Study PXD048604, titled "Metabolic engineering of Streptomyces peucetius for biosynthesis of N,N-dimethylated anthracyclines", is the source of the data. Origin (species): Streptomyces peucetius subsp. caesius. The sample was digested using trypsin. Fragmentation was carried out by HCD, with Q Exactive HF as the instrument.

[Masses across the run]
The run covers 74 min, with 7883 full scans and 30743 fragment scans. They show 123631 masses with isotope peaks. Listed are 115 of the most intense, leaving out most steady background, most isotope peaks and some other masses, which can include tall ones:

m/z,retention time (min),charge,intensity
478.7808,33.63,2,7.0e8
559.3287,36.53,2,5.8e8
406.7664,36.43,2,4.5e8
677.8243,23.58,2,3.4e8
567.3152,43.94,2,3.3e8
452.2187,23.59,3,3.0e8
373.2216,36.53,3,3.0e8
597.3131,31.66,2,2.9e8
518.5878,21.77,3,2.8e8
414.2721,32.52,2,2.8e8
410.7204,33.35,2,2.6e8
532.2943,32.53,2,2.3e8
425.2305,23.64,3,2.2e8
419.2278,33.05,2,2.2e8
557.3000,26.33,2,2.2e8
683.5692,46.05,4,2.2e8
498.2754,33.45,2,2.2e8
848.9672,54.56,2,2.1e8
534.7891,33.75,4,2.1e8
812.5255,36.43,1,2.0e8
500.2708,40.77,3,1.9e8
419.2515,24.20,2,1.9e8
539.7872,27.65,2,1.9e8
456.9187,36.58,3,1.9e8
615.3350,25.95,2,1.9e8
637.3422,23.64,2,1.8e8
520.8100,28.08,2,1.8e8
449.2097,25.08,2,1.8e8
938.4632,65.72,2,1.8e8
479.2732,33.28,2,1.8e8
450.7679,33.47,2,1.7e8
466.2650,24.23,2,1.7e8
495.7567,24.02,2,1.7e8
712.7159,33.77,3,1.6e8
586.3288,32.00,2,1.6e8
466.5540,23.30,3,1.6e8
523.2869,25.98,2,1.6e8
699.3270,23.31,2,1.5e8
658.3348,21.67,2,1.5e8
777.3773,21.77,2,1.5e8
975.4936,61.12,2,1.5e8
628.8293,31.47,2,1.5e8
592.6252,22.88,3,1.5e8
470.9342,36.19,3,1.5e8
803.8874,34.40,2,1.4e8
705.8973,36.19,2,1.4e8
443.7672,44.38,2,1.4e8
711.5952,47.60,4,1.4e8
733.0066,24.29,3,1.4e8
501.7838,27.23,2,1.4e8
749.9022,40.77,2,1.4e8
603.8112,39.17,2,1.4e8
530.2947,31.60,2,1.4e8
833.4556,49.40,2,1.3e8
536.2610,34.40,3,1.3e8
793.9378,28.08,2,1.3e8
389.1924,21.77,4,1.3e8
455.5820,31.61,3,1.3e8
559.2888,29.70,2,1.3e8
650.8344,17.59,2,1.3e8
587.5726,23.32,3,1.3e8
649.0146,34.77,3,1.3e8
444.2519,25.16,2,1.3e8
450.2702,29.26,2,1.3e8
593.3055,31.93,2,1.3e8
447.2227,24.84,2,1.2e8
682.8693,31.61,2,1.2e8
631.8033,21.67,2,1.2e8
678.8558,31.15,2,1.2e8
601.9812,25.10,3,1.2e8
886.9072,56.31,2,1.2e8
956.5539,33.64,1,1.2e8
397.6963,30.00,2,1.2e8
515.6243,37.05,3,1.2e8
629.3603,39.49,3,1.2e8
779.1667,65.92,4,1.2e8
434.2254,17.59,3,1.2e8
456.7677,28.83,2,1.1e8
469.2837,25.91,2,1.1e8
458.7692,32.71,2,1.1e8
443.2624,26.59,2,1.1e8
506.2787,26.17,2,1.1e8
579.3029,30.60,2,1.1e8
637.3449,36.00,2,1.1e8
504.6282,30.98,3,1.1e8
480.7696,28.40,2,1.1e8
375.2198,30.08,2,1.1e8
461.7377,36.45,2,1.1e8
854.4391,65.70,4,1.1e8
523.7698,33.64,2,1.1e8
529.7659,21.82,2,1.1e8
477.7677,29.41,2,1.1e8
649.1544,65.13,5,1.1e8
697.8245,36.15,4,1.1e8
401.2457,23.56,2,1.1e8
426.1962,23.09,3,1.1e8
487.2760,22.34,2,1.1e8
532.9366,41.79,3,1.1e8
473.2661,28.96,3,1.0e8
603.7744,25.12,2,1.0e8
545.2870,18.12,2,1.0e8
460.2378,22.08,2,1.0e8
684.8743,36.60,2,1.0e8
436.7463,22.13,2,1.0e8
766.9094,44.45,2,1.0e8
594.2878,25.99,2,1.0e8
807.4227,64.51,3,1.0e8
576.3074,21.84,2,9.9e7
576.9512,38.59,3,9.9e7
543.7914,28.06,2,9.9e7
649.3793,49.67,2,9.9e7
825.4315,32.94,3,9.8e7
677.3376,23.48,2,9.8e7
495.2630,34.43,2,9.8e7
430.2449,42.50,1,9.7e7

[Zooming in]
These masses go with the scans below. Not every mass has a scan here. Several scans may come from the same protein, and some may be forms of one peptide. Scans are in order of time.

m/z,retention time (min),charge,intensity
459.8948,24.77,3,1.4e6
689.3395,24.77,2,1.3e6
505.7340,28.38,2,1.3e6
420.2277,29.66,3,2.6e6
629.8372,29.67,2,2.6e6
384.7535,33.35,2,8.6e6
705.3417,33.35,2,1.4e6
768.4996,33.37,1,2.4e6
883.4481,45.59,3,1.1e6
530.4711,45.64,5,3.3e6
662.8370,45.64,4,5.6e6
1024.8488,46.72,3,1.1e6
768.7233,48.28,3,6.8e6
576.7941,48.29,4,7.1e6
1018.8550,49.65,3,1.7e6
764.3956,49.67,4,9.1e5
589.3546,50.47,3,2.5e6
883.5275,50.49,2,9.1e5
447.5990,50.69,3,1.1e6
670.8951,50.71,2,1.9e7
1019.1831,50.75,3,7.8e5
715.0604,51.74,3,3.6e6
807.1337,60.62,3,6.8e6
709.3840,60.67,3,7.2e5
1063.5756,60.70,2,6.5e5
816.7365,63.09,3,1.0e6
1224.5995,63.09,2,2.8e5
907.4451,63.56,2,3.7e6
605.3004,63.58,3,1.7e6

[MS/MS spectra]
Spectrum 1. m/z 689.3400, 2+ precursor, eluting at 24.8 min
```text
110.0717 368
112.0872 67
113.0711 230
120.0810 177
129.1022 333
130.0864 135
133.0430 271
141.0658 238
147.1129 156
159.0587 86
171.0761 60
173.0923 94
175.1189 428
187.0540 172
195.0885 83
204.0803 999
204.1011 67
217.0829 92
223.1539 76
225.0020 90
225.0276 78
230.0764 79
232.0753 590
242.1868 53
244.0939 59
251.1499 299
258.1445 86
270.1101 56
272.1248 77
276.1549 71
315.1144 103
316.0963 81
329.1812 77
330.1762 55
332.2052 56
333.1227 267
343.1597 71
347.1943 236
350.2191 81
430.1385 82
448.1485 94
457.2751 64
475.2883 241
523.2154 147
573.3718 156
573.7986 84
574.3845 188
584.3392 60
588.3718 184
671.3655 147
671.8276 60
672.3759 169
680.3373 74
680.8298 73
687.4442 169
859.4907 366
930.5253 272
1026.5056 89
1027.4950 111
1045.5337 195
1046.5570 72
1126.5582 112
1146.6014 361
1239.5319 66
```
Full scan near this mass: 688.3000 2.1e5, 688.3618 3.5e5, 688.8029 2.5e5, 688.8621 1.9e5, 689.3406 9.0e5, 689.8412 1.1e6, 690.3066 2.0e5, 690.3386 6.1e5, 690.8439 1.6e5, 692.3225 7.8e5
ID: C[Carbamidomethyl]ATDAGDVIKAEK (confident)
Ions assigned: 129.1022 y1-18, 130.0864 y1-17, 133.0430 a1, 147.1129 y1, 173.0923 int(AT), 204.0803 a2, 217.0829 int(TD), 232.0753 b2, 242.1868 int(IK), 244.0939 int(DAG), 258.1445 y2-18, 272.1248 int(GDV), 276.1549 y2, 315.1144 b3-18, 329.1812 y3-18, 333.1227 b3, 343.1597 int(AGDV), 347.1943 y3, 430.1385 b4-18, 448.1485 b4, 457.2751 y4-18, 475.2883 y4, 573.7986 y11^2, 588.3718 y5, 680.3373 parent-18^2, 680.8298 parent-17^2, 687.4442 y6, 859.4907 y8, 930.5253 y9, 1146.6014 y11

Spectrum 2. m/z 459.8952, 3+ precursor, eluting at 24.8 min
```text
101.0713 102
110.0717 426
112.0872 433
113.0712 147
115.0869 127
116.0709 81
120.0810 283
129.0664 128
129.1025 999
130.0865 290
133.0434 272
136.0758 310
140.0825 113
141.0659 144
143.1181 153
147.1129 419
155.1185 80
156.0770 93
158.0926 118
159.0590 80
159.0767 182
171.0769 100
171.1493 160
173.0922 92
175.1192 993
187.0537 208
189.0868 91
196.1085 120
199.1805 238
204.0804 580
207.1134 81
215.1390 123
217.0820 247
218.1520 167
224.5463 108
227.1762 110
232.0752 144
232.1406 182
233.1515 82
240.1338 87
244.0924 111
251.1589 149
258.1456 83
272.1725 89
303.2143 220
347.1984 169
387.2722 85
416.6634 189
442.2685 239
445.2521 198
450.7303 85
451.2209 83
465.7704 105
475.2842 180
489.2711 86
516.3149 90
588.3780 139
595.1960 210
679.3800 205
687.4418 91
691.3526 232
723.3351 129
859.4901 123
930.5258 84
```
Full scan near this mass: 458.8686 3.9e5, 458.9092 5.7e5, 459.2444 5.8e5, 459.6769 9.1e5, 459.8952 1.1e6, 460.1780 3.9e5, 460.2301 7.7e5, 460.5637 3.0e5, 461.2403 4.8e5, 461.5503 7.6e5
Same neutral mass as scan 1, in a different charge state and at about the same time. Shared peaks include that scan's b2, y1, y4, y5, y6, y8 and y9.
ID: C[Carbamidomethyl]ATDAGDVIKAEK (confident)
Ions assigned: 129.1025 y1-18, 130.0865 y1-17, 133.0434 a1, 147.1129 y1, 204.0804 a2, 232.0752 b2, 244.0924 int(DAG), 258.1456 y2-18, 442.2685 int(IKAE), 465.7704 y9^2, 475.2842 y4, 588.3780 y5, 687.4418 y6, 859.4901 y8, 930.5258 y9

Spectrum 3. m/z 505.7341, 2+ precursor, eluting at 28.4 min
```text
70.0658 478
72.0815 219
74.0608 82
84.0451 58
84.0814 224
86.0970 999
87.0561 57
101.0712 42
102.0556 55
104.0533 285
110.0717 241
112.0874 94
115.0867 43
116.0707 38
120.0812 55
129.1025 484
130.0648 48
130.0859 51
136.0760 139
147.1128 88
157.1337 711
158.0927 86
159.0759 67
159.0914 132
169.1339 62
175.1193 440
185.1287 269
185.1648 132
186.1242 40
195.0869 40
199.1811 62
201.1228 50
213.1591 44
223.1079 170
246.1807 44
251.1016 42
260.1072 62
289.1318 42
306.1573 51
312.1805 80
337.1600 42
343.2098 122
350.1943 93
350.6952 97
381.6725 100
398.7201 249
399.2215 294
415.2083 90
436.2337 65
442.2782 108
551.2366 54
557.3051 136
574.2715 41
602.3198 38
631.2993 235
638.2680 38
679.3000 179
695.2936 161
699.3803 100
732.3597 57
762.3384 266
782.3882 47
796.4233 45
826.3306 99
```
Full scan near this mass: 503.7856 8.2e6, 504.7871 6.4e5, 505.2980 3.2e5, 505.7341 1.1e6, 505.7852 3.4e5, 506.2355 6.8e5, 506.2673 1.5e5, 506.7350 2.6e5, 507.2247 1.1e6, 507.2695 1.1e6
ID: ALMGSNMMR (leaning) / ALM[Oxidation]GANMMR (doubtful)
Ions assigned (top candidate): 86.0970 imm(L/I), 87.0561 imm(N), 104.0533 imm(M), 112.0874 imm(R-17), 157.1337 a2, 158.0927 y1-17, 175.1193 y1, 185.1287 b2, 289.1318 y2-17, 306.1573 y2, 551.2366 y4, 574.2715 b6, 638.2680 y5, 695.2936 y6, 826.3306 y7

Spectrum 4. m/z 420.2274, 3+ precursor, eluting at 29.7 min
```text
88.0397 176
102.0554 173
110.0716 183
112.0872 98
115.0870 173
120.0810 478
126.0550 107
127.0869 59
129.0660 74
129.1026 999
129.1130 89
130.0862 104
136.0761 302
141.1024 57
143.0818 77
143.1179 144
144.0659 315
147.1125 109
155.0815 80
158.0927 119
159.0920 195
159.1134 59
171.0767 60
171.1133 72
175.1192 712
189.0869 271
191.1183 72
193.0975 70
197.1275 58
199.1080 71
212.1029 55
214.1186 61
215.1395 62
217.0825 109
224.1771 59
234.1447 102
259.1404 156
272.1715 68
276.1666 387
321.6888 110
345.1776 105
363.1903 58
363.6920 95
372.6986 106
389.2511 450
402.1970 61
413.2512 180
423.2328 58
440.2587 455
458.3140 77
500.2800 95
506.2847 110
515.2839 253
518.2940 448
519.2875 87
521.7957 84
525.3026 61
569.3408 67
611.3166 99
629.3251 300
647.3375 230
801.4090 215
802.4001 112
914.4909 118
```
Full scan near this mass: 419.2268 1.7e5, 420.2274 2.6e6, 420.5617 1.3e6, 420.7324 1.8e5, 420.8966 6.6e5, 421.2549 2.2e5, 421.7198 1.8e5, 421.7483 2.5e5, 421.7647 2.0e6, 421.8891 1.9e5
ID: DTKLGPEEITR (confident)
Ions assigned: 88.0397 a1, 102.0554 imm(E), 112.0872 imm(R-17), 127.0869 int(GP-28), 129.1130 imm(R), 143.1179 int(LG-28), 155.0815 int(GP), 158.0927 y1-17, 171.1133 int(LG), 175.1192 y1, 189.0869 a2, 197.1275 int(IT-18), 215.1395 int(IT), 217.0825 b2, 259.1404 y2-17, 276.1666 y2, 345.1776 b3, 363.6920 y6-18^2, 372.6986 y6^2, 389.2511 y3, 500.2800 y4-18, 515.2839 b5, 518.2940 y4, 521.7957 y9^2, 629.3251 y5-18, 647.3375 y5, 801.4090 y7, 914.4909 y8

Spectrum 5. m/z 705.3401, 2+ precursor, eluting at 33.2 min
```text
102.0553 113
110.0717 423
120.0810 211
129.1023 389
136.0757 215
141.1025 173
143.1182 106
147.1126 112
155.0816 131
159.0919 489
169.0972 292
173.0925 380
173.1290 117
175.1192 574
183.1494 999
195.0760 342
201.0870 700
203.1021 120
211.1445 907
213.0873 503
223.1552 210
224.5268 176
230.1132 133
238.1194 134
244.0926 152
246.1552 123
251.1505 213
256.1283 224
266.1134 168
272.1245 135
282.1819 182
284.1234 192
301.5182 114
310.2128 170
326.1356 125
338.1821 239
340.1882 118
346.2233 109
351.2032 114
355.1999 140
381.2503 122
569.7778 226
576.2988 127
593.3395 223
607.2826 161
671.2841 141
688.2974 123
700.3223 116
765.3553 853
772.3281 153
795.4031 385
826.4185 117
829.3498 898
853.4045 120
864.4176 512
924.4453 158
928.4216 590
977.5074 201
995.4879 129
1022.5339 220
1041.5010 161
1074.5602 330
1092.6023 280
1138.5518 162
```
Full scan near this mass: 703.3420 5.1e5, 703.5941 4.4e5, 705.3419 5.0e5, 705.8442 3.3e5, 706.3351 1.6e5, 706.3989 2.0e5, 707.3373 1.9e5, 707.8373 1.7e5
ID: AEAPLVGTGM[Oxidation]EYR (confident)
Ions assigned: 102.0553 imm(E), 136.0757 imm(Y), 173.0925 a2, 175.1192 y1, 201.0870 b2, 272.1245 b3, 282.1819 int(APL), 310.2128 int(PLV), 338.1821 y2, 381.2503 int(APLV), 569.7778 y10^2, 607.2826 y5-64, 671.2841 y5, 765.3553 y7-64, 772.3281 y6, 829.3498 y7, 864.4176 y8-64, 928.4216 y8, 977.5074 y9-64, 1041.5010 y9, 1074.5602 y10-64, 1138.5518 y10

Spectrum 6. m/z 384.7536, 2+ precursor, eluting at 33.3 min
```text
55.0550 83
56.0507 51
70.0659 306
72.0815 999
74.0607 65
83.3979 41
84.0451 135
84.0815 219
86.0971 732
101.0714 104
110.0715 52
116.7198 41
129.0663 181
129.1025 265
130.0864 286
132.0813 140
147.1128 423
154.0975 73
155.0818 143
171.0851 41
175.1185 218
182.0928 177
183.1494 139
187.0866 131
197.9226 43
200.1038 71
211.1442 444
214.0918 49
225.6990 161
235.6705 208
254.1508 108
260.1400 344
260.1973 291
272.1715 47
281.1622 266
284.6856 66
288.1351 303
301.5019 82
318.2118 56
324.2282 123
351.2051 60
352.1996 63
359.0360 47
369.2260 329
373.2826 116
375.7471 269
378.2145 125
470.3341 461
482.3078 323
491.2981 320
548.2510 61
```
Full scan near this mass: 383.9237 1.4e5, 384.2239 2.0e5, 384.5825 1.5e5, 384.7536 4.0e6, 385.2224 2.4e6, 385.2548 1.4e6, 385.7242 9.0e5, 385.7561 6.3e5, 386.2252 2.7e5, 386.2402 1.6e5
ID: QAVPLIK (confident)
Ions assigned: 70.0659 imm(P), 72.0815 imm(V), 84.0451 imm(Q-17), 84.0815 imm(K-17), 86.0971 imm(L/I), 101.0714 a1, 129.1025 y1-18, 130.0864 y1-17, 147.1128 y1, 182.0928 b2-18, 183.1494 int(PL-28), 200.1038 b2, 211.1442 int(PL), 235.6705 y4^2, 260.1973 y2, 281.1622 b3-18, 324.2282 int(PLI), 373.2826 y3, 375.7471 parent-18^2, 378.2145 b4-18, 470.3341 y4, 491.2981 b5-18

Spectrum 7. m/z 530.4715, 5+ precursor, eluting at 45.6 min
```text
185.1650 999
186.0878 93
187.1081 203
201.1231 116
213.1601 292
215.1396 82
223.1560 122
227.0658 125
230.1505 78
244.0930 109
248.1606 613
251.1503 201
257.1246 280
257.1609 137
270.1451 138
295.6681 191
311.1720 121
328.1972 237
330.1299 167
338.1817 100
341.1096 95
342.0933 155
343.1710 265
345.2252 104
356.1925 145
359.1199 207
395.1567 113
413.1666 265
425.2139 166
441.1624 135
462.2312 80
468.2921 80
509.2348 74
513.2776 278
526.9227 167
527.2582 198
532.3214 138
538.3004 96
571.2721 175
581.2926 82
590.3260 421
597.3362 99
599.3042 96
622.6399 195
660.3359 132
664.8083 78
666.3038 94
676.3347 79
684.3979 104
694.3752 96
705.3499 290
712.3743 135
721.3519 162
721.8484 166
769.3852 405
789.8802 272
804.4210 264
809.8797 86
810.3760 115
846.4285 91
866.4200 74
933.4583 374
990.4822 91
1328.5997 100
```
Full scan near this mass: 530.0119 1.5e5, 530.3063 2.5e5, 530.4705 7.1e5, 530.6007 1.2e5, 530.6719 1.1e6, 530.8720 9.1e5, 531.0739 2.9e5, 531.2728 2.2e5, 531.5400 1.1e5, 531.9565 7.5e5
ID: LVQDDVLSSIHIEEHEVDARDTK (confident)
Ions assigned: 185.1650 a2, 201.1231 int(LS), 213.1601 b2, 223.1560 int(IH-28), 230.1505 y2-18, 244.0930 int(QD), 248.1606 y2, 251.1503 int(IH), 295.6681 y5^2, 330.1299 int(DDV), 338.1817 int(SIH), 343.1710 int(DAR), 359.1199 int(QDD), 425.2139 int(SSIH), 509.2348 int(HIEE), 526.9227 y13^3, 527.2582 y9-17^2, 571.2721 b5, 590.3260 y5, 622.6399 y16^3, 660.3359 y17^3, 664.8083 y11^2, 705.3499 y6, 721.3519 y12^2, 721.8484 y12^2+i, 789.8802 y13^2, 804.4210 y7, 846.4285 y14^2, 933.4583 y8, 1328.5997 y11

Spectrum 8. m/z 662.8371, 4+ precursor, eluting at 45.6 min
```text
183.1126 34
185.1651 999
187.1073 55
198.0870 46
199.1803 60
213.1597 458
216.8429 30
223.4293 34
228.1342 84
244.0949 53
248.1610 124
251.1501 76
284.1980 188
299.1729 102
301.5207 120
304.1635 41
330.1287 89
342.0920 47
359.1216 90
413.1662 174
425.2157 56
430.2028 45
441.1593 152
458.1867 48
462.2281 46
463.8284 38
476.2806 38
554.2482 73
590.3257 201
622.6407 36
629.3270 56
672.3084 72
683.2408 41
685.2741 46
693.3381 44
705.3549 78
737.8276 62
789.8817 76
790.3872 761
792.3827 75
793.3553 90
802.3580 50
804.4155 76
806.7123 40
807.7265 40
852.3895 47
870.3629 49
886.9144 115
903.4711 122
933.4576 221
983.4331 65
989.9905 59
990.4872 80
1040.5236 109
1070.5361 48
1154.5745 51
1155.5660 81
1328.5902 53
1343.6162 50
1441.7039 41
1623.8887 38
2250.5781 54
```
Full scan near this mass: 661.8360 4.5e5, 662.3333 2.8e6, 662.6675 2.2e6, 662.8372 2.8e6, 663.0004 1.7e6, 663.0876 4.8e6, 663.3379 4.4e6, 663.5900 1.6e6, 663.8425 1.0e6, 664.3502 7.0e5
The same neutral mass as scan 7, at another charge and at about the same time. Recurring here: that scan's y2, y5, y6, y7, y8, y11, y13^2 and y16^3.
ID: LVQDDVLSSIHIEEHEVDARDTK (confident)
Ions assigned: 185.1651 a2, 213.1597 b2, 248.1610 y2, 330.1287 int(DDV), 359.1216 int(QDD), 425.2157 int(SSIH), 458.1867 int(VQDD), 554.2482 b5-17, 590.3257 y5, 622.6407 y16^3, 705.3549 y6, 789.8817 y13^2, 804.4155 y7, 933.4576 y8, 989.9905 y17^2, 990.4872 y17^2+i, 1070.5361 y9, 1154.5745 y20^2, 1328.5902 y11, 1441.7039 y12

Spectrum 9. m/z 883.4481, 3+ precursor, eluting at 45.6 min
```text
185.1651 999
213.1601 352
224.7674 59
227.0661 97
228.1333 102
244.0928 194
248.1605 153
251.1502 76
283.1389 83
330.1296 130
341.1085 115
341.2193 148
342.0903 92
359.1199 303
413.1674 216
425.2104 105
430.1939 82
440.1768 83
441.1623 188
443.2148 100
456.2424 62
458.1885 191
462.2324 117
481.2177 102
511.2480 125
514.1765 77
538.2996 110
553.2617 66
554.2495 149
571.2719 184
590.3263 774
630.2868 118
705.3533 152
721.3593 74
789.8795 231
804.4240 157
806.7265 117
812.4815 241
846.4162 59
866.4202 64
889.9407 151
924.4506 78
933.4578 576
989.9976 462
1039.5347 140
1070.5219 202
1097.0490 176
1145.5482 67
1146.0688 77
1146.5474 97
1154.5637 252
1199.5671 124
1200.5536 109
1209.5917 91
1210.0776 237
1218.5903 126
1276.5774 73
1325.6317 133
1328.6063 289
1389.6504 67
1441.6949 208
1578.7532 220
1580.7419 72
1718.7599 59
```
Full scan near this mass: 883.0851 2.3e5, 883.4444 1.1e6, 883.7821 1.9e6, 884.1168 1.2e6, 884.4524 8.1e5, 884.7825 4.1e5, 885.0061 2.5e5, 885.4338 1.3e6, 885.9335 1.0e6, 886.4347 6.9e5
Same neutral mass as scan 7, in a different charge state and at about the same time. Shared peaks include scan 7's y5, y6, y7, y8, y11, y12^2, y13^2 and y14^2.
ID: LVQDDVLSSIHIEEHEVDARDTK (confident)
Ions assigned: 185.1651 a2, 213.1601 b2, 228.1333 int(VQ), 244.0928 int(QD), 248.1605 y2, 251.1502 int(IH), 330.1296 int(DDV), 341.2193 b3, 359.1199 int(QDD), 443.2148 int(DDVL), 456.2424 b4, 458.1885 int(VQDD), 553.2617 b5-18, 554.2495 b5-17, 571.2719 b5, 590.3263 y5, 705.3533 y6, 721.3593 y12^2, 789.8795 y13^2, 804.4240 y7, 846.4162 y14^2, 889.9407 y15^2, 924.4506 y16-18^2, 933.4578 y8, 989.9976 y17^2, 1039.5347 y18^2, 1070.5219 y9, 1097.0490 y19^2, 1145.5482 y20-18^2, 1154.5637 y20^2, 1199.5671 y10, 1209.5917 y21-18^2, 1210.0776 y21-17^2, 1218.5903 y21^2, 1328.6063 y11, 1441.6949 y12, 1578.7532 y13

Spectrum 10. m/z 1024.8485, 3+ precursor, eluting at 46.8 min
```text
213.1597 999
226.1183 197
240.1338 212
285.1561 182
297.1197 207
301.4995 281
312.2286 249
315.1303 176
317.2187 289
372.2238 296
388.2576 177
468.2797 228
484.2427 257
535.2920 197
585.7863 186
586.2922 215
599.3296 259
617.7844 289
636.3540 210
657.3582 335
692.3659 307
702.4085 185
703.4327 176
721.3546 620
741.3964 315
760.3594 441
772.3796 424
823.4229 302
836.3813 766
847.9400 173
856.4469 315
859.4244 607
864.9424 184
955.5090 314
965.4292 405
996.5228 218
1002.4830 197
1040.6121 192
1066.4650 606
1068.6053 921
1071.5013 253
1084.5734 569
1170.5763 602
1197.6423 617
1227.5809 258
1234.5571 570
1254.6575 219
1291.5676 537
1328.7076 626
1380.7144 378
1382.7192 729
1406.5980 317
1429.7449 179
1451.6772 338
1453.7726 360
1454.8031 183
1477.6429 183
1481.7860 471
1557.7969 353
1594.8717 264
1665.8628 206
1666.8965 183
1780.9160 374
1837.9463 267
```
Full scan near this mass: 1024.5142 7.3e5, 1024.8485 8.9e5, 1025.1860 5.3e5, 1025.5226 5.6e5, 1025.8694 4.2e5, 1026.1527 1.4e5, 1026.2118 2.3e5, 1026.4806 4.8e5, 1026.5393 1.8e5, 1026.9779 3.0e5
ID: VIVSEGDRVIEGQVLADGPATEN[Deamidated]GEM[Oxidation]ALGK picked at isotope +1 (fairly confident)
Ions assigned: 213.1597 b2, 226.1183 int(GPA), 285.1561 int(GQV), 297.1197 int(EGQ-18), 312.2286 b3, 315.1303 int(EGQ), 317.2187 y3, 388.2576 y4, 535.2920 y5, 585.7863 y12-64^2, 586.2922 y12-64^2+i, 599.3296 b11^2, 617.7844 y12^2, 657.3582 y7-64, 721.3546 y7, 741.3964 b14^2, 772.3796 y8-64, 836.3813 y8, 856.4469 b8, 955.5090 b9, 965.4292 y9, 1002.4830 y20^2, 1040.6121 a10, 1066.4650 y10, 1068.6053 b10, 1197.6423 b11, 1227.5809 y13-64, 1234.5571 y12, 1254.6575 b12, 1291.5676 y13, 1382.7192 b13, 1406.5980 y14, 1477.6429 y15, 1481.7860 b14, 1594.8717 b15, 1780.9160 b17, 1837.9463 b18

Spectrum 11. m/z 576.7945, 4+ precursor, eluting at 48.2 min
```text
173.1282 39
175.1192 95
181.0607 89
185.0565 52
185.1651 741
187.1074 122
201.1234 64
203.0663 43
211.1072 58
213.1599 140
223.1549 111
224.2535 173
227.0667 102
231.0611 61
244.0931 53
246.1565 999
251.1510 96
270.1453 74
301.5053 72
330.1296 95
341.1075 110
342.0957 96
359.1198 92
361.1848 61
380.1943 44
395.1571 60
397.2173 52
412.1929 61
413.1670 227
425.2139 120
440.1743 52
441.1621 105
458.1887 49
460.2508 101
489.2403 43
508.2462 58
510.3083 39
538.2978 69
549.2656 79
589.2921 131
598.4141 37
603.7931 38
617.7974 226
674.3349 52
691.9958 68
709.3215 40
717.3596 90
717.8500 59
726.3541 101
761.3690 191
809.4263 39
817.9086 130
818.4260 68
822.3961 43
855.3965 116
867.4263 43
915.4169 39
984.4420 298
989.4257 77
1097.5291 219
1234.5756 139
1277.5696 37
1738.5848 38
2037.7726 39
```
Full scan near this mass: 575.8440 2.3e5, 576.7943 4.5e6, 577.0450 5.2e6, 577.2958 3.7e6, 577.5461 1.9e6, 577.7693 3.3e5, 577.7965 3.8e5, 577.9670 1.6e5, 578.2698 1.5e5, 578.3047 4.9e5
Compared with scan 8, this peptide measures about 344.17 Da lighter. The peaks in common include scan 8's b2. Moved by the same mass: that scan's y5 to 246.1565 (y2 here), y6 to 361.1848 (y3 here), y7 to 460.2508 (y4 here), y8 to 589.2921 (y5 here), y9 to 726.3541 (y6 here).
ID: LVQDDVLSSIHIEEHEVDAR (confident)
Ions assigned: 173.1282 int(LS-28), 175.1192 y1, 185.1651 a2, 201.1234 int(LS), 203.0663 int(DD-28), 213.1599 b2, 223.1549 int(IH-28), 231.0611 int(DD), 244.0931 int(QD), 246.1565 y2, 251.1510 int(IH), 330.1296 int(DDV), 359.1198 int(QDD), 361.1848 y3, 380.1943 int(HIE), 412.1929 y10^3, 425.2139 int(SSIH), 458.1887 int(VQDD), 460.2508 y4, 549.2656 y9^2, 589.2921 y5, 617.7974 y10^2, 674.3349 y11^2, 709.3215 y6-17, 717.8500 y12^2, 726.3541 y6, 761.3690 y13^2, 817.9086 y14^2, 855.3965 y7, 984.4420 y8, 1097.5291 y9, 1234.5756 y10

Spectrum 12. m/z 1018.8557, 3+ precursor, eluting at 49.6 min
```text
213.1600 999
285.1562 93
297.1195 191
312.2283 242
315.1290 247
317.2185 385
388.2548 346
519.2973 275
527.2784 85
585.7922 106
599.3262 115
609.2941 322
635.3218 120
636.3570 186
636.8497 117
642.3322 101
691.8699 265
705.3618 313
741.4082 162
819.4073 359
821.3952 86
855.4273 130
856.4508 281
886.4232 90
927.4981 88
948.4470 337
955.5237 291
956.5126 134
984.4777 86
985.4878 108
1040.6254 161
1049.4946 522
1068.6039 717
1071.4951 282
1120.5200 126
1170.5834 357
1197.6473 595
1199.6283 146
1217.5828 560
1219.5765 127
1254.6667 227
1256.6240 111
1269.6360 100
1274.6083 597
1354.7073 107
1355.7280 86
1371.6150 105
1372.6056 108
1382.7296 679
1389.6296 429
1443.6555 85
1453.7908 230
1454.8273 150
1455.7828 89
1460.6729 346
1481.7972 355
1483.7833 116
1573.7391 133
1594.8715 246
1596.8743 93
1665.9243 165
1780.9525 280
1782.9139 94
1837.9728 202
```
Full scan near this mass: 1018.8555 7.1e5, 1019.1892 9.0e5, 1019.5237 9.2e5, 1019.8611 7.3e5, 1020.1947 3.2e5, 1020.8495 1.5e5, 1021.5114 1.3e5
ID: VIVSEGDRVIEGQVLADGPATENGEMALGK (confident)
Ions assigned: 213.1600 b2, 285.1562 int(GQV), 297.1195 int(EGQ-18), 312.2283 b3, 315.1290 int(EGQ), 317.2185 y3, 388.2548 y4, 519.2973 y5, 599.3262 b11^2, 609.2941 y12^2, 691.8699 b13^2, 705.3618 y7, 741.4082 b14^2, 819.4073 y8, 856.4508 b8, 948.4470 y9, 955.5237 b9, 1049.4946 y10, 1068.6039 b10, 1120.5200 y11, 1197.6473 b11, 1217.5828 y12, 1254.6667 b12, 1274.6083 y13, 1371.6150 y14-18, 1372.6056 y14-17, 1382.7296 b13, 1389.6296 y14, 1443.6555 y15-17, 1460.6729 y15, 1481.7972 b14, 1573.7391 y16, 1594.8715 b15, 1665.9243 b16, 1780.9525 b17, 1837.9728 b18

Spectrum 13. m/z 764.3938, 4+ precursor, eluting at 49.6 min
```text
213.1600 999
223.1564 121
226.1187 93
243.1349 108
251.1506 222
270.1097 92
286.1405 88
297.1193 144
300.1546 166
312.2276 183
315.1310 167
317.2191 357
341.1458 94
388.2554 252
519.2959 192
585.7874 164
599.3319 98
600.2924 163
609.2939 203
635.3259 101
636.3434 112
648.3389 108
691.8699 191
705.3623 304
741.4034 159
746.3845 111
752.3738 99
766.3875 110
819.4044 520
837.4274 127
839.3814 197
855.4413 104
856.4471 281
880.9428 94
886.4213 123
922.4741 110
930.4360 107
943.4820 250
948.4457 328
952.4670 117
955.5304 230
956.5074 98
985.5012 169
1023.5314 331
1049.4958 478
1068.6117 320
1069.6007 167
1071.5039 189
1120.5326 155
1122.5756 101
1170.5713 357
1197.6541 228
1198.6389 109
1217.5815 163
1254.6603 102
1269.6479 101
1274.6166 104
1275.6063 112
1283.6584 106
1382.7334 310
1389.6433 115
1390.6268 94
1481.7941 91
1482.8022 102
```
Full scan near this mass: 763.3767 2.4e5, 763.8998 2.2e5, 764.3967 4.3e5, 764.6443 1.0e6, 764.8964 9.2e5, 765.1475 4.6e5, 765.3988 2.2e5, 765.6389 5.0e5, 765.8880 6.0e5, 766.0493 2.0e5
Same neutral mass as scan 12, at another charge and at about the same time. The peaks in common include that scan's y8, y9, y10, y11, y12, y12^2, y13 and y14.
ID: VIVSEGDRVIEGQVLADGPATENGEMALGK (confident)
Ions assigned: 213.1600 b2, 226.1187 int(GPA), 243.1349 int(IE), 270.1097 int(DGP), 297.1193 int(EGQ-18), 300.1546 int(IEG), 312.2276 b3, 315.1310 int(EGQ), 317.2191 y3, 341.1458 int(ADGP), 388.2554 y4, 519.2959 y5, 599.3319 b11^2, 600.2924 y12-18^2, 609.2939 y12^2, 648.3389 y6, 691.8699 b13^2, 705.3623 y7, 741.4034 b14^2, 819.4044 y8, 856.4471 b8, 930.4360 y9-18, 948.4457 y9, 955.5304 b9, 1049.4958 y10, 1068.6117 b10, 1120.5326 y11, 1197.6541 b11, 1217.5815 y12, 1254.6603 b12, 1274.6166 y13, 1382.7334 b13, 1389.6433 y14, 1481.7941 b14, 1482.8022 b14+i

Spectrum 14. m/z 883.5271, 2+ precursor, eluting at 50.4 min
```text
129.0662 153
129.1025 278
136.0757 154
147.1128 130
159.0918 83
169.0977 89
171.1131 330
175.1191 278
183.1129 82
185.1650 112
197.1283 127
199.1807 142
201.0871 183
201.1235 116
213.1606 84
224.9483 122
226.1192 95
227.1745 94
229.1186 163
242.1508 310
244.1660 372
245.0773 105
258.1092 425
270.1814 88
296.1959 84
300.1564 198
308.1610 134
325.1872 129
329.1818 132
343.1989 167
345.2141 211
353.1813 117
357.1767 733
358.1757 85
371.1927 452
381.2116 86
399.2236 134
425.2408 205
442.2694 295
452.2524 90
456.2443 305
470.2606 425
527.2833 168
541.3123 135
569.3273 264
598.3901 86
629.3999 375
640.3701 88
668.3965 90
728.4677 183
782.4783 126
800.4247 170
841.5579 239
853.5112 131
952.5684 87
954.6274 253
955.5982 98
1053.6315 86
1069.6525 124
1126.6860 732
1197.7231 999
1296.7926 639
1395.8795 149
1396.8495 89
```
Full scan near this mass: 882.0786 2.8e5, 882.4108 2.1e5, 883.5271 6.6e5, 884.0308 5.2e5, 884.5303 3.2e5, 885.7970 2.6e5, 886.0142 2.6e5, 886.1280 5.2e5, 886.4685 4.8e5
ID: IGAEVVAGDILVGKVTPK (confident)
Ions assigned: 129.0662 int(GA), 129.1025 y1-18, 147.1128 y1, 171.1131 b2, 183.1129 int(VT-18), 185.1650 int(LV-28), 199.1807 int(IL-28), 201.0871 int(AE), 201.1235 int(VT), 213.1606 int(LV), 227.1745 int(IL), 229.1186 int(EV), 242.1508 b3, 244.1660 y2, 258.1092 int(GAE), 270.1814 int(VVA), 300.1564 int(AEV), 343.1989 a4, 345.2141 y3, 353.1813 b4-18, 357.1767 int(GAEV), 371.1927 b4, 399.2236 int(AEVV), 442.2694 a5, 452.2524 b5-18, 470.2606 b5, 569.3273 b6, 629.3999 y6, 640.3701 b7, 728.4677 y7, 841.5579 y8, 954.6274 y9, 1126.6860 y11, 1197.7231 y12, 1296.7926 y13

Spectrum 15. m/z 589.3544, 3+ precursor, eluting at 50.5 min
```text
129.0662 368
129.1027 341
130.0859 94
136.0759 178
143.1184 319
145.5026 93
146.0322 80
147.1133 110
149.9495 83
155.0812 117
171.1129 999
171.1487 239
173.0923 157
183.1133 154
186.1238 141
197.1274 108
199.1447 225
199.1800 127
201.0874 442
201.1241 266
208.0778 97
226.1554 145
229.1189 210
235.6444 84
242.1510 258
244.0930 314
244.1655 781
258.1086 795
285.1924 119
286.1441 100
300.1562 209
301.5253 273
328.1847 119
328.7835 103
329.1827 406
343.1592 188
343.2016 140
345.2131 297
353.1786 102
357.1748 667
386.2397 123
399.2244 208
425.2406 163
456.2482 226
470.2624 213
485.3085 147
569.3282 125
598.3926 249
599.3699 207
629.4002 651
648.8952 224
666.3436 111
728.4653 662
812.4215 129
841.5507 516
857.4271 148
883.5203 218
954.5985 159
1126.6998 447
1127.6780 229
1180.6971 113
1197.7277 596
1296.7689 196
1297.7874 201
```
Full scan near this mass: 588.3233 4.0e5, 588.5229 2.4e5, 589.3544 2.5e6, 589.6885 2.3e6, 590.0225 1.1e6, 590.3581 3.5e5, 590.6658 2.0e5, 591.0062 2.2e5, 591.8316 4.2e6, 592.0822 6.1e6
Same neutral mass as scan 14, in a different charge state and at about the same time. Shared peaks include scan 14's y2, y3, y6, y7, y8, y11, y12 and y13.
ID: IGAEVVAGDILVGKVTPK (confident)
Ions assigned: 129.0662 int(GA), 129.1027 y1-18, 130.0859 y1-17, 143.1184 a2, 147.1133 y1, 171.1129 b2, 171.1487 int(VV-28), 173.0923 int(AE-28), 183.1133 int(VT-18), 186.1238 int(GK), 199.1447 int(VV), 201.0874 int(AE), 201.1241 int(VT), 226.1554 y2-18, 229.1189 int(EV), 242.1510 b3, 244.0930 int(AGD), 244.1655 y2, 258.1086 int(GAE), 285.1924 int(VGK), 300.1562 int(AEV), 328.1847 y3-17, 343.1592 int(VAGD), 345.2131 y3, 353.1786 b4-18, 357.1748 int(GAEV), 386.2397 int(GKVT), 399.2244 int(AEVV), 470.2624 b5, 569.3282 b6, 599.3699 y12^2, 629.4002 y6, 648.8952 y13^2, 728.4653 y7, 812.4215 b9, 841.5507 y8, 883.5203 parent^2, 1126.6998 y11, 1180.6971 y12-17, 1197.7277 y12, 1296.7689 y13

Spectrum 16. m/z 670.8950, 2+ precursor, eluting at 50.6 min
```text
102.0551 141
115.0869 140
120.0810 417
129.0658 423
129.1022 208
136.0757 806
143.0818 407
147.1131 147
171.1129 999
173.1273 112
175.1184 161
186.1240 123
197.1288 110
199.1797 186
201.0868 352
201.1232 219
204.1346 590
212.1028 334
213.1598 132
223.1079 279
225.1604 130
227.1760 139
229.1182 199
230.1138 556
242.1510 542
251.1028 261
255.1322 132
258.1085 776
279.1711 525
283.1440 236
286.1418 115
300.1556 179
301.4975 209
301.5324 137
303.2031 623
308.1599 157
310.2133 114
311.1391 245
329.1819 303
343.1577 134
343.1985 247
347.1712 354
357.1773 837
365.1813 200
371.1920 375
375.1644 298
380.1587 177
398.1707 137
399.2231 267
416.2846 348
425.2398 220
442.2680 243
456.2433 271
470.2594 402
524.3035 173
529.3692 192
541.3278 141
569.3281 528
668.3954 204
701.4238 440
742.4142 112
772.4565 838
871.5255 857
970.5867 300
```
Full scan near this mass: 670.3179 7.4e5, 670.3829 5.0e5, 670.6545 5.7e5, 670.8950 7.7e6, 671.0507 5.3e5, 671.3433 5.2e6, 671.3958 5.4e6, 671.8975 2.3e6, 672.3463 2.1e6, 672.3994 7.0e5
Against scan 14, the neutral mass is about 425.26 Da lighter. Shared peaks include scan 14's b2, b3, b4, b5, b6 and y1. Shifted by that mass: that scan's y6 to 204.1346 (y2 here), y7 to 303.2031 (y3 here), y8 to 416.2846 (y4 here), y9 to 529.3692 (y5 here), y11 to 701.4238 (y7 here).
ID: IGAEVVAGDILVGK (confident)
Ions assigned: 102.0551 imm(E), 129.1022 y1-18, 147.1131 y1, 171.1129 b2, 186.1240 y2-18, 204.1346 y2, 242.1510 b3, 258.1085 int(GAE), 286.1418 int(GDI), 300.1556 int(AEV), 303.2031 y3, 343.1985 a4, 357.1773 int(GAEV), 371.1920 b4, 399.2231 int(AEVV), 416.2846 y4, 442.2680 a5, 470.2594 b5, 529.3692 y5, 569.3281 b6, 701.4238 y7, 772.4565 y8, 871.5255 y9, 970.5867 y10

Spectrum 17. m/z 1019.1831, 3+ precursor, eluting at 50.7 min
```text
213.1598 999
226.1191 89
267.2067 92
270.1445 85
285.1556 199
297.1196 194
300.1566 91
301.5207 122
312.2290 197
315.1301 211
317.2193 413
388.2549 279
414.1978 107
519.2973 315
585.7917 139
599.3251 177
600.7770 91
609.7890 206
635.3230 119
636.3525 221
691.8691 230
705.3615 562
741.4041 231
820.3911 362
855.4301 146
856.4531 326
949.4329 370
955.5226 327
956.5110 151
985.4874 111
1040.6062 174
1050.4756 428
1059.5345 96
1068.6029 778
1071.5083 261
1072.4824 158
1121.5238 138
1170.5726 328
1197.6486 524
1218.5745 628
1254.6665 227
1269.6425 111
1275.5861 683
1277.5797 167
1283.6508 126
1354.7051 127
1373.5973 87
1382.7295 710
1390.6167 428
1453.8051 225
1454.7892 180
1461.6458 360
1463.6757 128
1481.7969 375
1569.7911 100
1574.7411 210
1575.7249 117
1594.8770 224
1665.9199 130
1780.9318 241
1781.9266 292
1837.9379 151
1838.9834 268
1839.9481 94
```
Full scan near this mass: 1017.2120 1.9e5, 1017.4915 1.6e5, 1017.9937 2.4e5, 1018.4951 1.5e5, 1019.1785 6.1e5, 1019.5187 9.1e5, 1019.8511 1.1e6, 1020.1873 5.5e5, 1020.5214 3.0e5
Compared with scan 13, this peptide measures about 0.98 Da heavier. Recurring here: that scan's b13, b13^2, b14, b14^2, y3, y4, y5 and y7. Moved by the same mass: scan 13's y8 to 820.3911, y9 to 949.4329, y10 to 1050.4756, y11 to 1121.5238, y12 to 1218.5745.
ID: VIVSEGDRVIEGQVLADGPATEN[Deamidated]GEMALGK (confident)
Ions assigned: 213.1598 b2, 226.1191 int(GPA), 270.1445 int(PAT), 285.1556 int(GQV), 297.1196 int(EGQ-18), 300.1566 int(IEG), 312.2290 b3, 315.1301 int(EGQ), 317.2193 y3, 388.2549 y4, 414.1978 int(EGQV), 519.2973 y5, 599.3251 b11^2, 600.7770 y12-18^2, 609.7890 y12^2, 691.8691 b13^2, 705.3615 y7, 741.4041 b14^2, 820.3911 y8, 856.4531 b8, 949.4329 y9, 955.5226 b9, 1040.6062 a10, 1050.4756 y10, 1068.6029 b10, 1121.5238 y11, 1197.6486 b11, 1218.5745 y12, 1254.6665 b12, 1275.5861 y13, 1373.5973 y14-17, 1382.7295 b13, 1390.6167 y14, 1453.8051 a14, 1461.6458 y15, 1481.7969 b14, 1574.7411 y16, 1594.8770 b15, 1665.9199 b16, 1780.9318 b17, 1781.9266 b17+i

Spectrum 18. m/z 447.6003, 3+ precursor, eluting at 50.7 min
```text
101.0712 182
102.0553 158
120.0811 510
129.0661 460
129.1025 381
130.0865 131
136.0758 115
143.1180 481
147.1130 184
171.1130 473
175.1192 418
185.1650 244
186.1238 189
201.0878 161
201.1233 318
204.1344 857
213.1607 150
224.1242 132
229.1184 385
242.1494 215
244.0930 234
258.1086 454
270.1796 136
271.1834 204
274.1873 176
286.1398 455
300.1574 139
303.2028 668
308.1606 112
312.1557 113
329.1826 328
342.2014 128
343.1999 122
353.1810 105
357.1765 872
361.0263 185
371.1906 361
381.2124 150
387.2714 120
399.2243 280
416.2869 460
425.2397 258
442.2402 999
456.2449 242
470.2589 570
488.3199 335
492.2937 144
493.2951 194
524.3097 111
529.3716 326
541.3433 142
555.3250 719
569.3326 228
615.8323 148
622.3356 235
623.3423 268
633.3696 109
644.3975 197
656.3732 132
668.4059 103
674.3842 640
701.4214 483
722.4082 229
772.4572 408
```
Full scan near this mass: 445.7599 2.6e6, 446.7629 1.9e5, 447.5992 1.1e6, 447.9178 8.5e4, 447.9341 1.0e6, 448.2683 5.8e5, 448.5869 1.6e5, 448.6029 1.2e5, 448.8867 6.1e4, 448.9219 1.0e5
Same neutral mass as scan 16, in a different charge state and at about the same time. Shared peaks include scan 16's b6, y1, y2, y3, y4, y5, y7 and y8.
ID: IGAEVVAGDILVGK (confident)
Ions assigned: 102.0553 imm(E), 129.1025 y1-18, 130.0865 y1-17, 143.1180 a2, 147.1130 y1, 171.1130 b2, 186.1238 y2-18, 204.1344 y2, 242.1494 b3, 244.0930 int(AGD), 258.1086 int(GAE), 270.1796 int(VVA), 286.1398 int(GDI), 300.1574 int(AEV), 303.2028 y3, 342.2014 int(DIL), 343.1999 a4, 353.1810 b4-18, 357.1765 int(GAEV), 371.1906 b4, 399.2243 int(AEVV), 416.2869 y4, 470.2589 b5, 529.3716 y5, 569.3326 b6, 644.3975 y6, 701.4214 y7, 772.4572 y8

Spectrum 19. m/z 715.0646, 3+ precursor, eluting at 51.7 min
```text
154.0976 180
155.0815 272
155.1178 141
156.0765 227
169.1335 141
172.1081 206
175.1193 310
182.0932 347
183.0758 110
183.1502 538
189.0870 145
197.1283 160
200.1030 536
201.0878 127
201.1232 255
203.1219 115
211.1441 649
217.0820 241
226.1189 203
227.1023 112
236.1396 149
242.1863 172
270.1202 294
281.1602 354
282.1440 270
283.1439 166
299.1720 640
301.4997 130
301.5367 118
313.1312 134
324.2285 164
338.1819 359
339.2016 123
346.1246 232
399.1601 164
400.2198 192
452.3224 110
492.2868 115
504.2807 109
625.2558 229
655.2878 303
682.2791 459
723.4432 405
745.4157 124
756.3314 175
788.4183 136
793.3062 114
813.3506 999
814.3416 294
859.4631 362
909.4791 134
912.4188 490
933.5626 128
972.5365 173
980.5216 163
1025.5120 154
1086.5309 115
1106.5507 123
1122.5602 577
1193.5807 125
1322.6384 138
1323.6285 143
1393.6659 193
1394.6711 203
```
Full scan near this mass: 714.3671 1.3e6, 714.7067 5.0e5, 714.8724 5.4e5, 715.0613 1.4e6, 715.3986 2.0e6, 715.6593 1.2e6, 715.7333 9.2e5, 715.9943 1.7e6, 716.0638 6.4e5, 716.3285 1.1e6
ID: QAVPLIKAEAPLVGTGMEYR (fairly confident)
Ions assigned: 169.1335 int(VP-28), 172.1081 a2, 175.1193 y1, 182.0932 b2-18, 183.0758 b2-17, 183.1502 int(PL-28), 197.1283 int(VP), 200.1030 b2, 201.0878 int(AE), 211.1441 int(PL), 242.1863 int(IK), 281.1602 b3-18, 282.1440 b3-17, 299.1720 b3, 324.2285 int(PLI), 338.1819 y2, 400.2198 int(KAEA), 452.3224 int(PLIK), 492.2868 b5-17, 655.2878 y5, 756.3314 y6, 813.3506 y7, 912.4188 y8, 972.5365 y18^2, 1025.5120 y9, 1122.5602 y10, 1193.5807 y11, 1322.6384 y12, 1393.6659 y13, 1394.6711 y13+i
Further peaks fit a co-eluting peptide: TDEIAKVEEAFTEGPEEGGH [z=3] - 156.0765 y1, 217.0820 b2, 270.1202 y3, 346.1246 b3, 399.1601 y4, 625.2558 y6, 682.2791 y7, 1086.5309 b10

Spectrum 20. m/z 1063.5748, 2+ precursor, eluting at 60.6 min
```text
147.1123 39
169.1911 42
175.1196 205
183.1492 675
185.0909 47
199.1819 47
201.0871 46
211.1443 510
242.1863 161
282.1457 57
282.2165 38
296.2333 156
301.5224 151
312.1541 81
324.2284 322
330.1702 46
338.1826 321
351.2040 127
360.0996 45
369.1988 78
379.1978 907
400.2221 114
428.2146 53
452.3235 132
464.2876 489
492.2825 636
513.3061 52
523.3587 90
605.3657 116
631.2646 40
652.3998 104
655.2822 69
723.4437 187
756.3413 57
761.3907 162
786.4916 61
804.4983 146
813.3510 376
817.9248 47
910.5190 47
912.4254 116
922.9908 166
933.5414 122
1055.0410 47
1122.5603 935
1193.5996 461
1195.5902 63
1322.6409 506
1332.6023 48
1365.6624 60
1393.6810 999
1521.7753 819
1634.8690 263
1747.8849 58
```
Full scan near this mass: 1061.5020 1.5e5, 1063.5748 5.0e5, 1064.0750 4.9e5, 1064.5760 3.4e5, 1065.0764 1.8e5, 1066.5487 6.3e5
Compared with scan 19, this peptide measures about 17.04 Da lighter. Shared peaks include that scan's y5, y6, y7, y8, y10, y11, y12 and y13.
ID: [Gln->pyro-Glu]-QAVPLIKAEAPLVGTGMEYR (confident)
Ions assigned: 175.1196 y1, 183.1492 int(PL-28), 201.0871 int(AE), 211.1443 int(PL), 242.1863 int(IK), 282.1457 b3, 324.2284 int(PLI), 338.1826 y2, 351.2040 a4, 379.1978 b4, 400.2221 int(KAEA), 452.3235 int(PLIK), 464.2876 a5, 492.2825 b5, 523.3587 int(PLIKA), 605.3657 b6, 652.3998 int(PLIKAE), 655.2822 y5, 756.3413 y6, 761.3907 y14^2, 786.4916 b8-18, 804.4983 b8, 813.3510 y7, 912.4254 y8, 933.5414 b9, 1122.5603 y10, 1193.5996 y11, 1322.6409 y12, 1393.6810 y13, 1521.7753 y14, 1634.8690 y15

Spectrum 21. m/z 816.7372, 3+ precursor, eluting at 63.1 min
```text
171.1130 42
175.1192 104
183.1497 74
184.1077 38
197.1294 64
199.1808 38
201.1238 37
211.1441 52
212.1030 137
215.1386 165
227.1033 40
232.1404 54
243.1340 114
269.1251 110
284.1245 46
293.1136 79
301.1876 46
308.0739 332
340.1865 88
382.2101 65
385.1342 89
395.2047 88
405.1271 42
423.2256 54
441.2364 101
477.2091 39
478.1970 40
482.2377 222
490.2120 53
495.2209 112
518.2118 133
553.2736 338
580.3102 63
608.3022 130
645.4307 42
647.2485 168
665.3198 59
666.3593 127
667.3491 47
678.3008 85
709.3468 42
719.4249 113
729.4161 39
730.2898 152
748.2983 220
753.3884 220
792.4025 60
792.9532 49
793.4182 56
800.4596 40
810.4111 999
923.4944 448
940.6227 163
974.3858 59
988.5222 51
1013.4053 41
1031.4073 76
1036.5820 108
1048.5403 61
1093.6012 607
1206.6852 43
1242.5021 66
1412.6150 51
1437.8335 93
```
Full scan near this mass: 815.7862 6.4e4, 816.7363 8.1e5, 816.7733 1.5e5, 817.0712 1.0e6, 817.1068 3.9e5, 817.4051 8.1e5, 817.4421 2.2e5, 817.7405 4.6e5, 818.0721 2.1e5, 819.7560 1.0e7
ID: M[Oxidation]C[Carbamidomethyl]PIETPEGPNIGLIGSLASYGR (confident)
Ions assigned: 171.1130 int(IG), 175.1192 y1, 183.1497 int(PI-28), 184.1077 int(PN-28), 201.1238 int(SL), 211.1441 int(PI), 212.1030 int(PN), 215.1386 int(IE-28), 227.1033 int(PE), 232.1404 y2, 243.1340 int(IE), 269.1251 int(GPN), 284.1245 int(PEG), 308.0739 b2, 340.1865 int(PIE), 382.2101 int(GPNI), 395.2047 y3, 405.1271 b3, 441.2364 int(PIET), 482.2377 y4, 490.2120 a4, 495.2209 int(PEGPN), 518.2118 b4, 553.2736 y5, 608.3022 int(PEGPNI), 647.2485 b5, 666.3593 y6, 730.2898 b6-18, 748.2983 b6, 753.3884 y7, 792.4025 y8-18, 793.4182 y16-18^2, 810.4111 y8, 923.4944 y9, 974.3858 b8, 1013.4053 b9-18, 1031.4073 b9, 1036.5820 y10, 1093.6012 y11, 1206.6852 y12, 1242.5021 b11, 1412.6150 b13

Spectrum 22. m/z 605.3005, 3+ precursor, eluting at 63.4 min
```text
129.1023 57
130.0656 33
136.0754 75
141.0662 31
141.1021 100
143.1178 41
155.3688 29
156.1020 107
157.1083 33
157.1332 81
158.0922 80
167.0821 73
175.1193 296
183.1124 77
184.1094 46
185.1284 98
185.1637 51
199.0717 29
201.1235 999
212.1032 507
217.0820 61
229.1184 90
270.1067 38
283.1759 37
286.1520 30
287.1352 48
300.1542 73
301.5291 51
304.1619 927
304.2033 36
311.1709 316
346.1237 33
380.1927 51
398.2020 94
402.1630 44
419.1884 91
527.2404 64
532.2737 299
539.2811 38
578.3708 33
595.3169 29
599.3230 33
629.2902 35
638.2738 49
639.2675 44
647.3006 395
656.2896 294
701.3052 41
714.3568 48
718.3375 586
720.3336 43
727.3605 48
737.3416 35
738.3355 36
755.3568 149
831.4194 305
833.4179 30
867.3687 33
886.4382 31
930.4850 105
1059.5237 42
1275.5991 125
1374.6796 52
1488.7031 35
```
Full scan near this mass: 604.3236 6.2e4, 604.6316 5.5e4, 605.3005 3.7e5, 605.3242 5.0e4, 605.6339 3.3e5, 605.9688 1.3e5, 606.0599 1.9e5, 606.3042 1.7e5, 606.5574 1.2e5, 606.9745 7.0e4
ID: DIPNVSEEVLADLDER (confident)
Ions assigned: 157.1083 y1-18, 157.1332 int(LA-28), 158.0922 y1-17, 175.1193 y1, 184.1094 int(PN-28), 185.1284 int(LA), 199.0717 int(SE-18), 201.1235 a2, 212.1032 int(PN), 217.0820 int(SE), 229.1184 b2, 286.1520 y2-18, 287.1352 y2-17, 300.1542 int(LAD), 304.1619 y2, 311.1709 int(PNV), 346.1237 int(SEE), 398.2020 int(PNVS), 402.1630 y3-17, 419.1884 y3, 532.2737 y4, 539.2811 b5, 629.2902 y5-18, 647.3006 y5, 656.2896 int(PNVSEE), 701.3052 y6-17, 718.3375 y6, 727.3605 a7, 737.3416 b7-18, 738.3355 b7-17, 755.3568 b7, 831.4194 y7, 867.3687 b8-17, 930.4850 y8, 1059.5237 y9, 1275.5991 y11, 1374.6796 y12, 1488.7031 y13

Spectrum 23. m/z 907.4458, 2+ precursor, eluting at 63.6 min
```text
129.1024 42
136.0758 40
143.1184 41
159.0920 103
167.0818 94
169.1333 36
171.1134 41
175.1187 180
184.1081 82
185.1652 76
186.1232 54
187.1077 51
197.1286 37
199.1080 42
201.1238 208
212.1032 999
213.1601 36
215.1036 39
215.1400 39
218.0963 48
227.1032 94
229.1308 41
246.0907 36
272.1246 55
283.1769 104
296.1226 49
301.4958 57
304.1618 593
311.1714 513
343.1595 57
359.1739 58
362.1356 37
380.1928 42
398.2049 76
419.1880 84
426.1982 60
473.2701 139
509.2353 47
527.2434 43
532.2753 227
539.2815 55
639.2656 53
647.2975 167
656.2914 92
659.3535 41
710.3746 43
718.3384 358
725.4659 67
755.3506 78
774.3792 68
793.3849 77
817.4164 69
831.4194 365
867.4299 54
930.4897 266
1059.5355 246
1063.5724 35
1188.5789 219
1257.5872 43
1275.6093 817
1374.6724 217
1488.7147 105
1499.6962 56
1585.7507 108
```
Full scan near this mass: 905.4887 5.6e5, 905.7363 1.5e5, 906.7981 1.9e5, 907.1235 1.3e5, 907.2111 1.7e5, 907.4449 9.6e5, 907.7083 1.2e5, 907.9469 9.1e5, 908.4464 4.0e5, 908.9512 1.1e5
The same neutral mass as scan 22, at another charge and at about the same time. Recurring here: that scan's y5, y6, y7, y8, y9, y11, y12 and y13.
ID: DIPNVSEEVLADLDER (confident)
Ions assigned: 175.1187 y1, 184.1081 int(PN-28), 185.1652 int(VL-28), 187.1077 int(VS), 201.1238 a2, 212.1032 int(PN), 213.1601 int(VL), 304.1618 y2, 311.1714 int(PNV), 398.2049 int(PNVS), 419.1880 y3, 527.2434 int(PNVSE), 532.2753 y4, 539.2815 b5, 647.2975 y5, 656.2914 int(PNVSEE), 718.3384 y6, 755.3506 b7, 793.3849 y14^2, 831.4194 y7, 930.4897 y8, 1059.5355 y9, 1188.5789 y10, 1257.5872 y11-18, 1275.6093 y11, 1374.6724 y12, 1488.7147 y13, 1585.7507 y14

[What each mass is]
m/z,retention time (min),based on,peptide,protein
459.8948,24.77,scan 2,C[Carbamidomethyl]ATDAGDVIKAEK,rpoB
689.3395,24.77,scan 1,C[Carbamidomethyl]ATDAGDVIKAEK,rpoB
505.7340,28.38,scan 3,ALMGSNMMR (uncertain),-
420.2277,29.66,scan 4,DTKLGPEEITR,rpoB
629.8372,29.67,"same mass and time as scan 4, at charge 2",DTKLGPEEITR,rpoB
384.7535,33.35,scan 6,QAVPLIK,rpoB
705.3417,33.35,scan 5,AEAPLVGTGM[Oxidation]EYR,rpoB
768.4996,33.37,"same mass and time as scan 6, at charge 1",QAVPLIK,rpoB
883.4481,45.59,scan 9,LVQDDVLSSIHIEEHEVDARDTK,rpoB
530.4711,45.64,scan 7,LVQDDVLSSIHIEEHEVDARDTK,rpoB
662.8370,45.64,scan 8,LVQDDVLSSIHIEEHEVDARDTK,rpoB
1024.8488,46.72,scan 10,VIVSEGDRVIEGQVLADGPATEN[Deamidated]GEM[Oxidation]ALGK picked at isotope +1,rpoB
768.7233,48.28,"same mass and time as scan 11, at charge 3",LVQDDVLSSIHIEEHEVDAR,rpoB
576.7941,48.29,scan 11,LVQDDVLSSIHIEEHEVDAR,rpoB
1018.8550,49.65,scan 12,VIVSEGDRVIEGQVLADGPATENGEMALGK,rpoB
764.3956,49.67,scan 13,VIVSEGDRVIEGQVLADGPATENGEMALGK,rpoB
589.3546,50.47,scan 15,IGAEVVAGDILVGKVTPK,rpoB
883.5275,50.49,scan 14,IGAEVVAGDILVGKVTPK,rpoB
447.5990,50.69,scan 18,IGAEVVAGDILVGK,rpoB
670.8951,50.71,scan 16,IGAEVVAGDILVGK,rpoB
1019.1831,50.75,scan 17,VIVSEGDRVIEGQVLADGPATEN[Deamidated]GEMALGK,rpoB
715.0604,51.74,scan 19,QAVPLIKAEAPLVGTGMEYR,rpoB
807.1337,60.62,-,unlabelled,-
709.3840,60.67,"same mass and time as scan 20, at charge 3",[Gln->pyro-Glu]-QAVPLIKAEAPLVGTGMEYR,rpoB
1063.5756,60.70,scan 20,[Gln->pyro-Glu]-QAVPLIKAEAPLVGTGMEYR,rpoB
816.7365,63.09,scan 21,M[Oxidation]C[Carbamidomethyl]PIETPEGPNIGLIGSLASYGR,rpoB
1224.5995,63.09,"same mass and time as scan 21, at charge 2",M[Oxidation]C[Carbamidomethyl]PIETPEGPNIGLIGSLASYGR,rpoB
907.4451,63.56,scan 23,DIPNVSEEVLADLDER,rpoB
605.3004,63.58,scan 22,DIPNVSEEVLADLDER,rpoB

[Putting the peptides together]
- Scans 1, 2, 4, 5, 6, 7, 8, 9, 10, 11, 12, 13, 14, 15, 16, 17, 18, 19, 20, 21, 22 and 23: 12 peptides of DNA-directed RNA polymerase subunit beta (rpoB, A0ABY6IC83). These scans cover residues 469-491, 600-632, 674-703, 727-773 and 778-795 of its 1160 residues.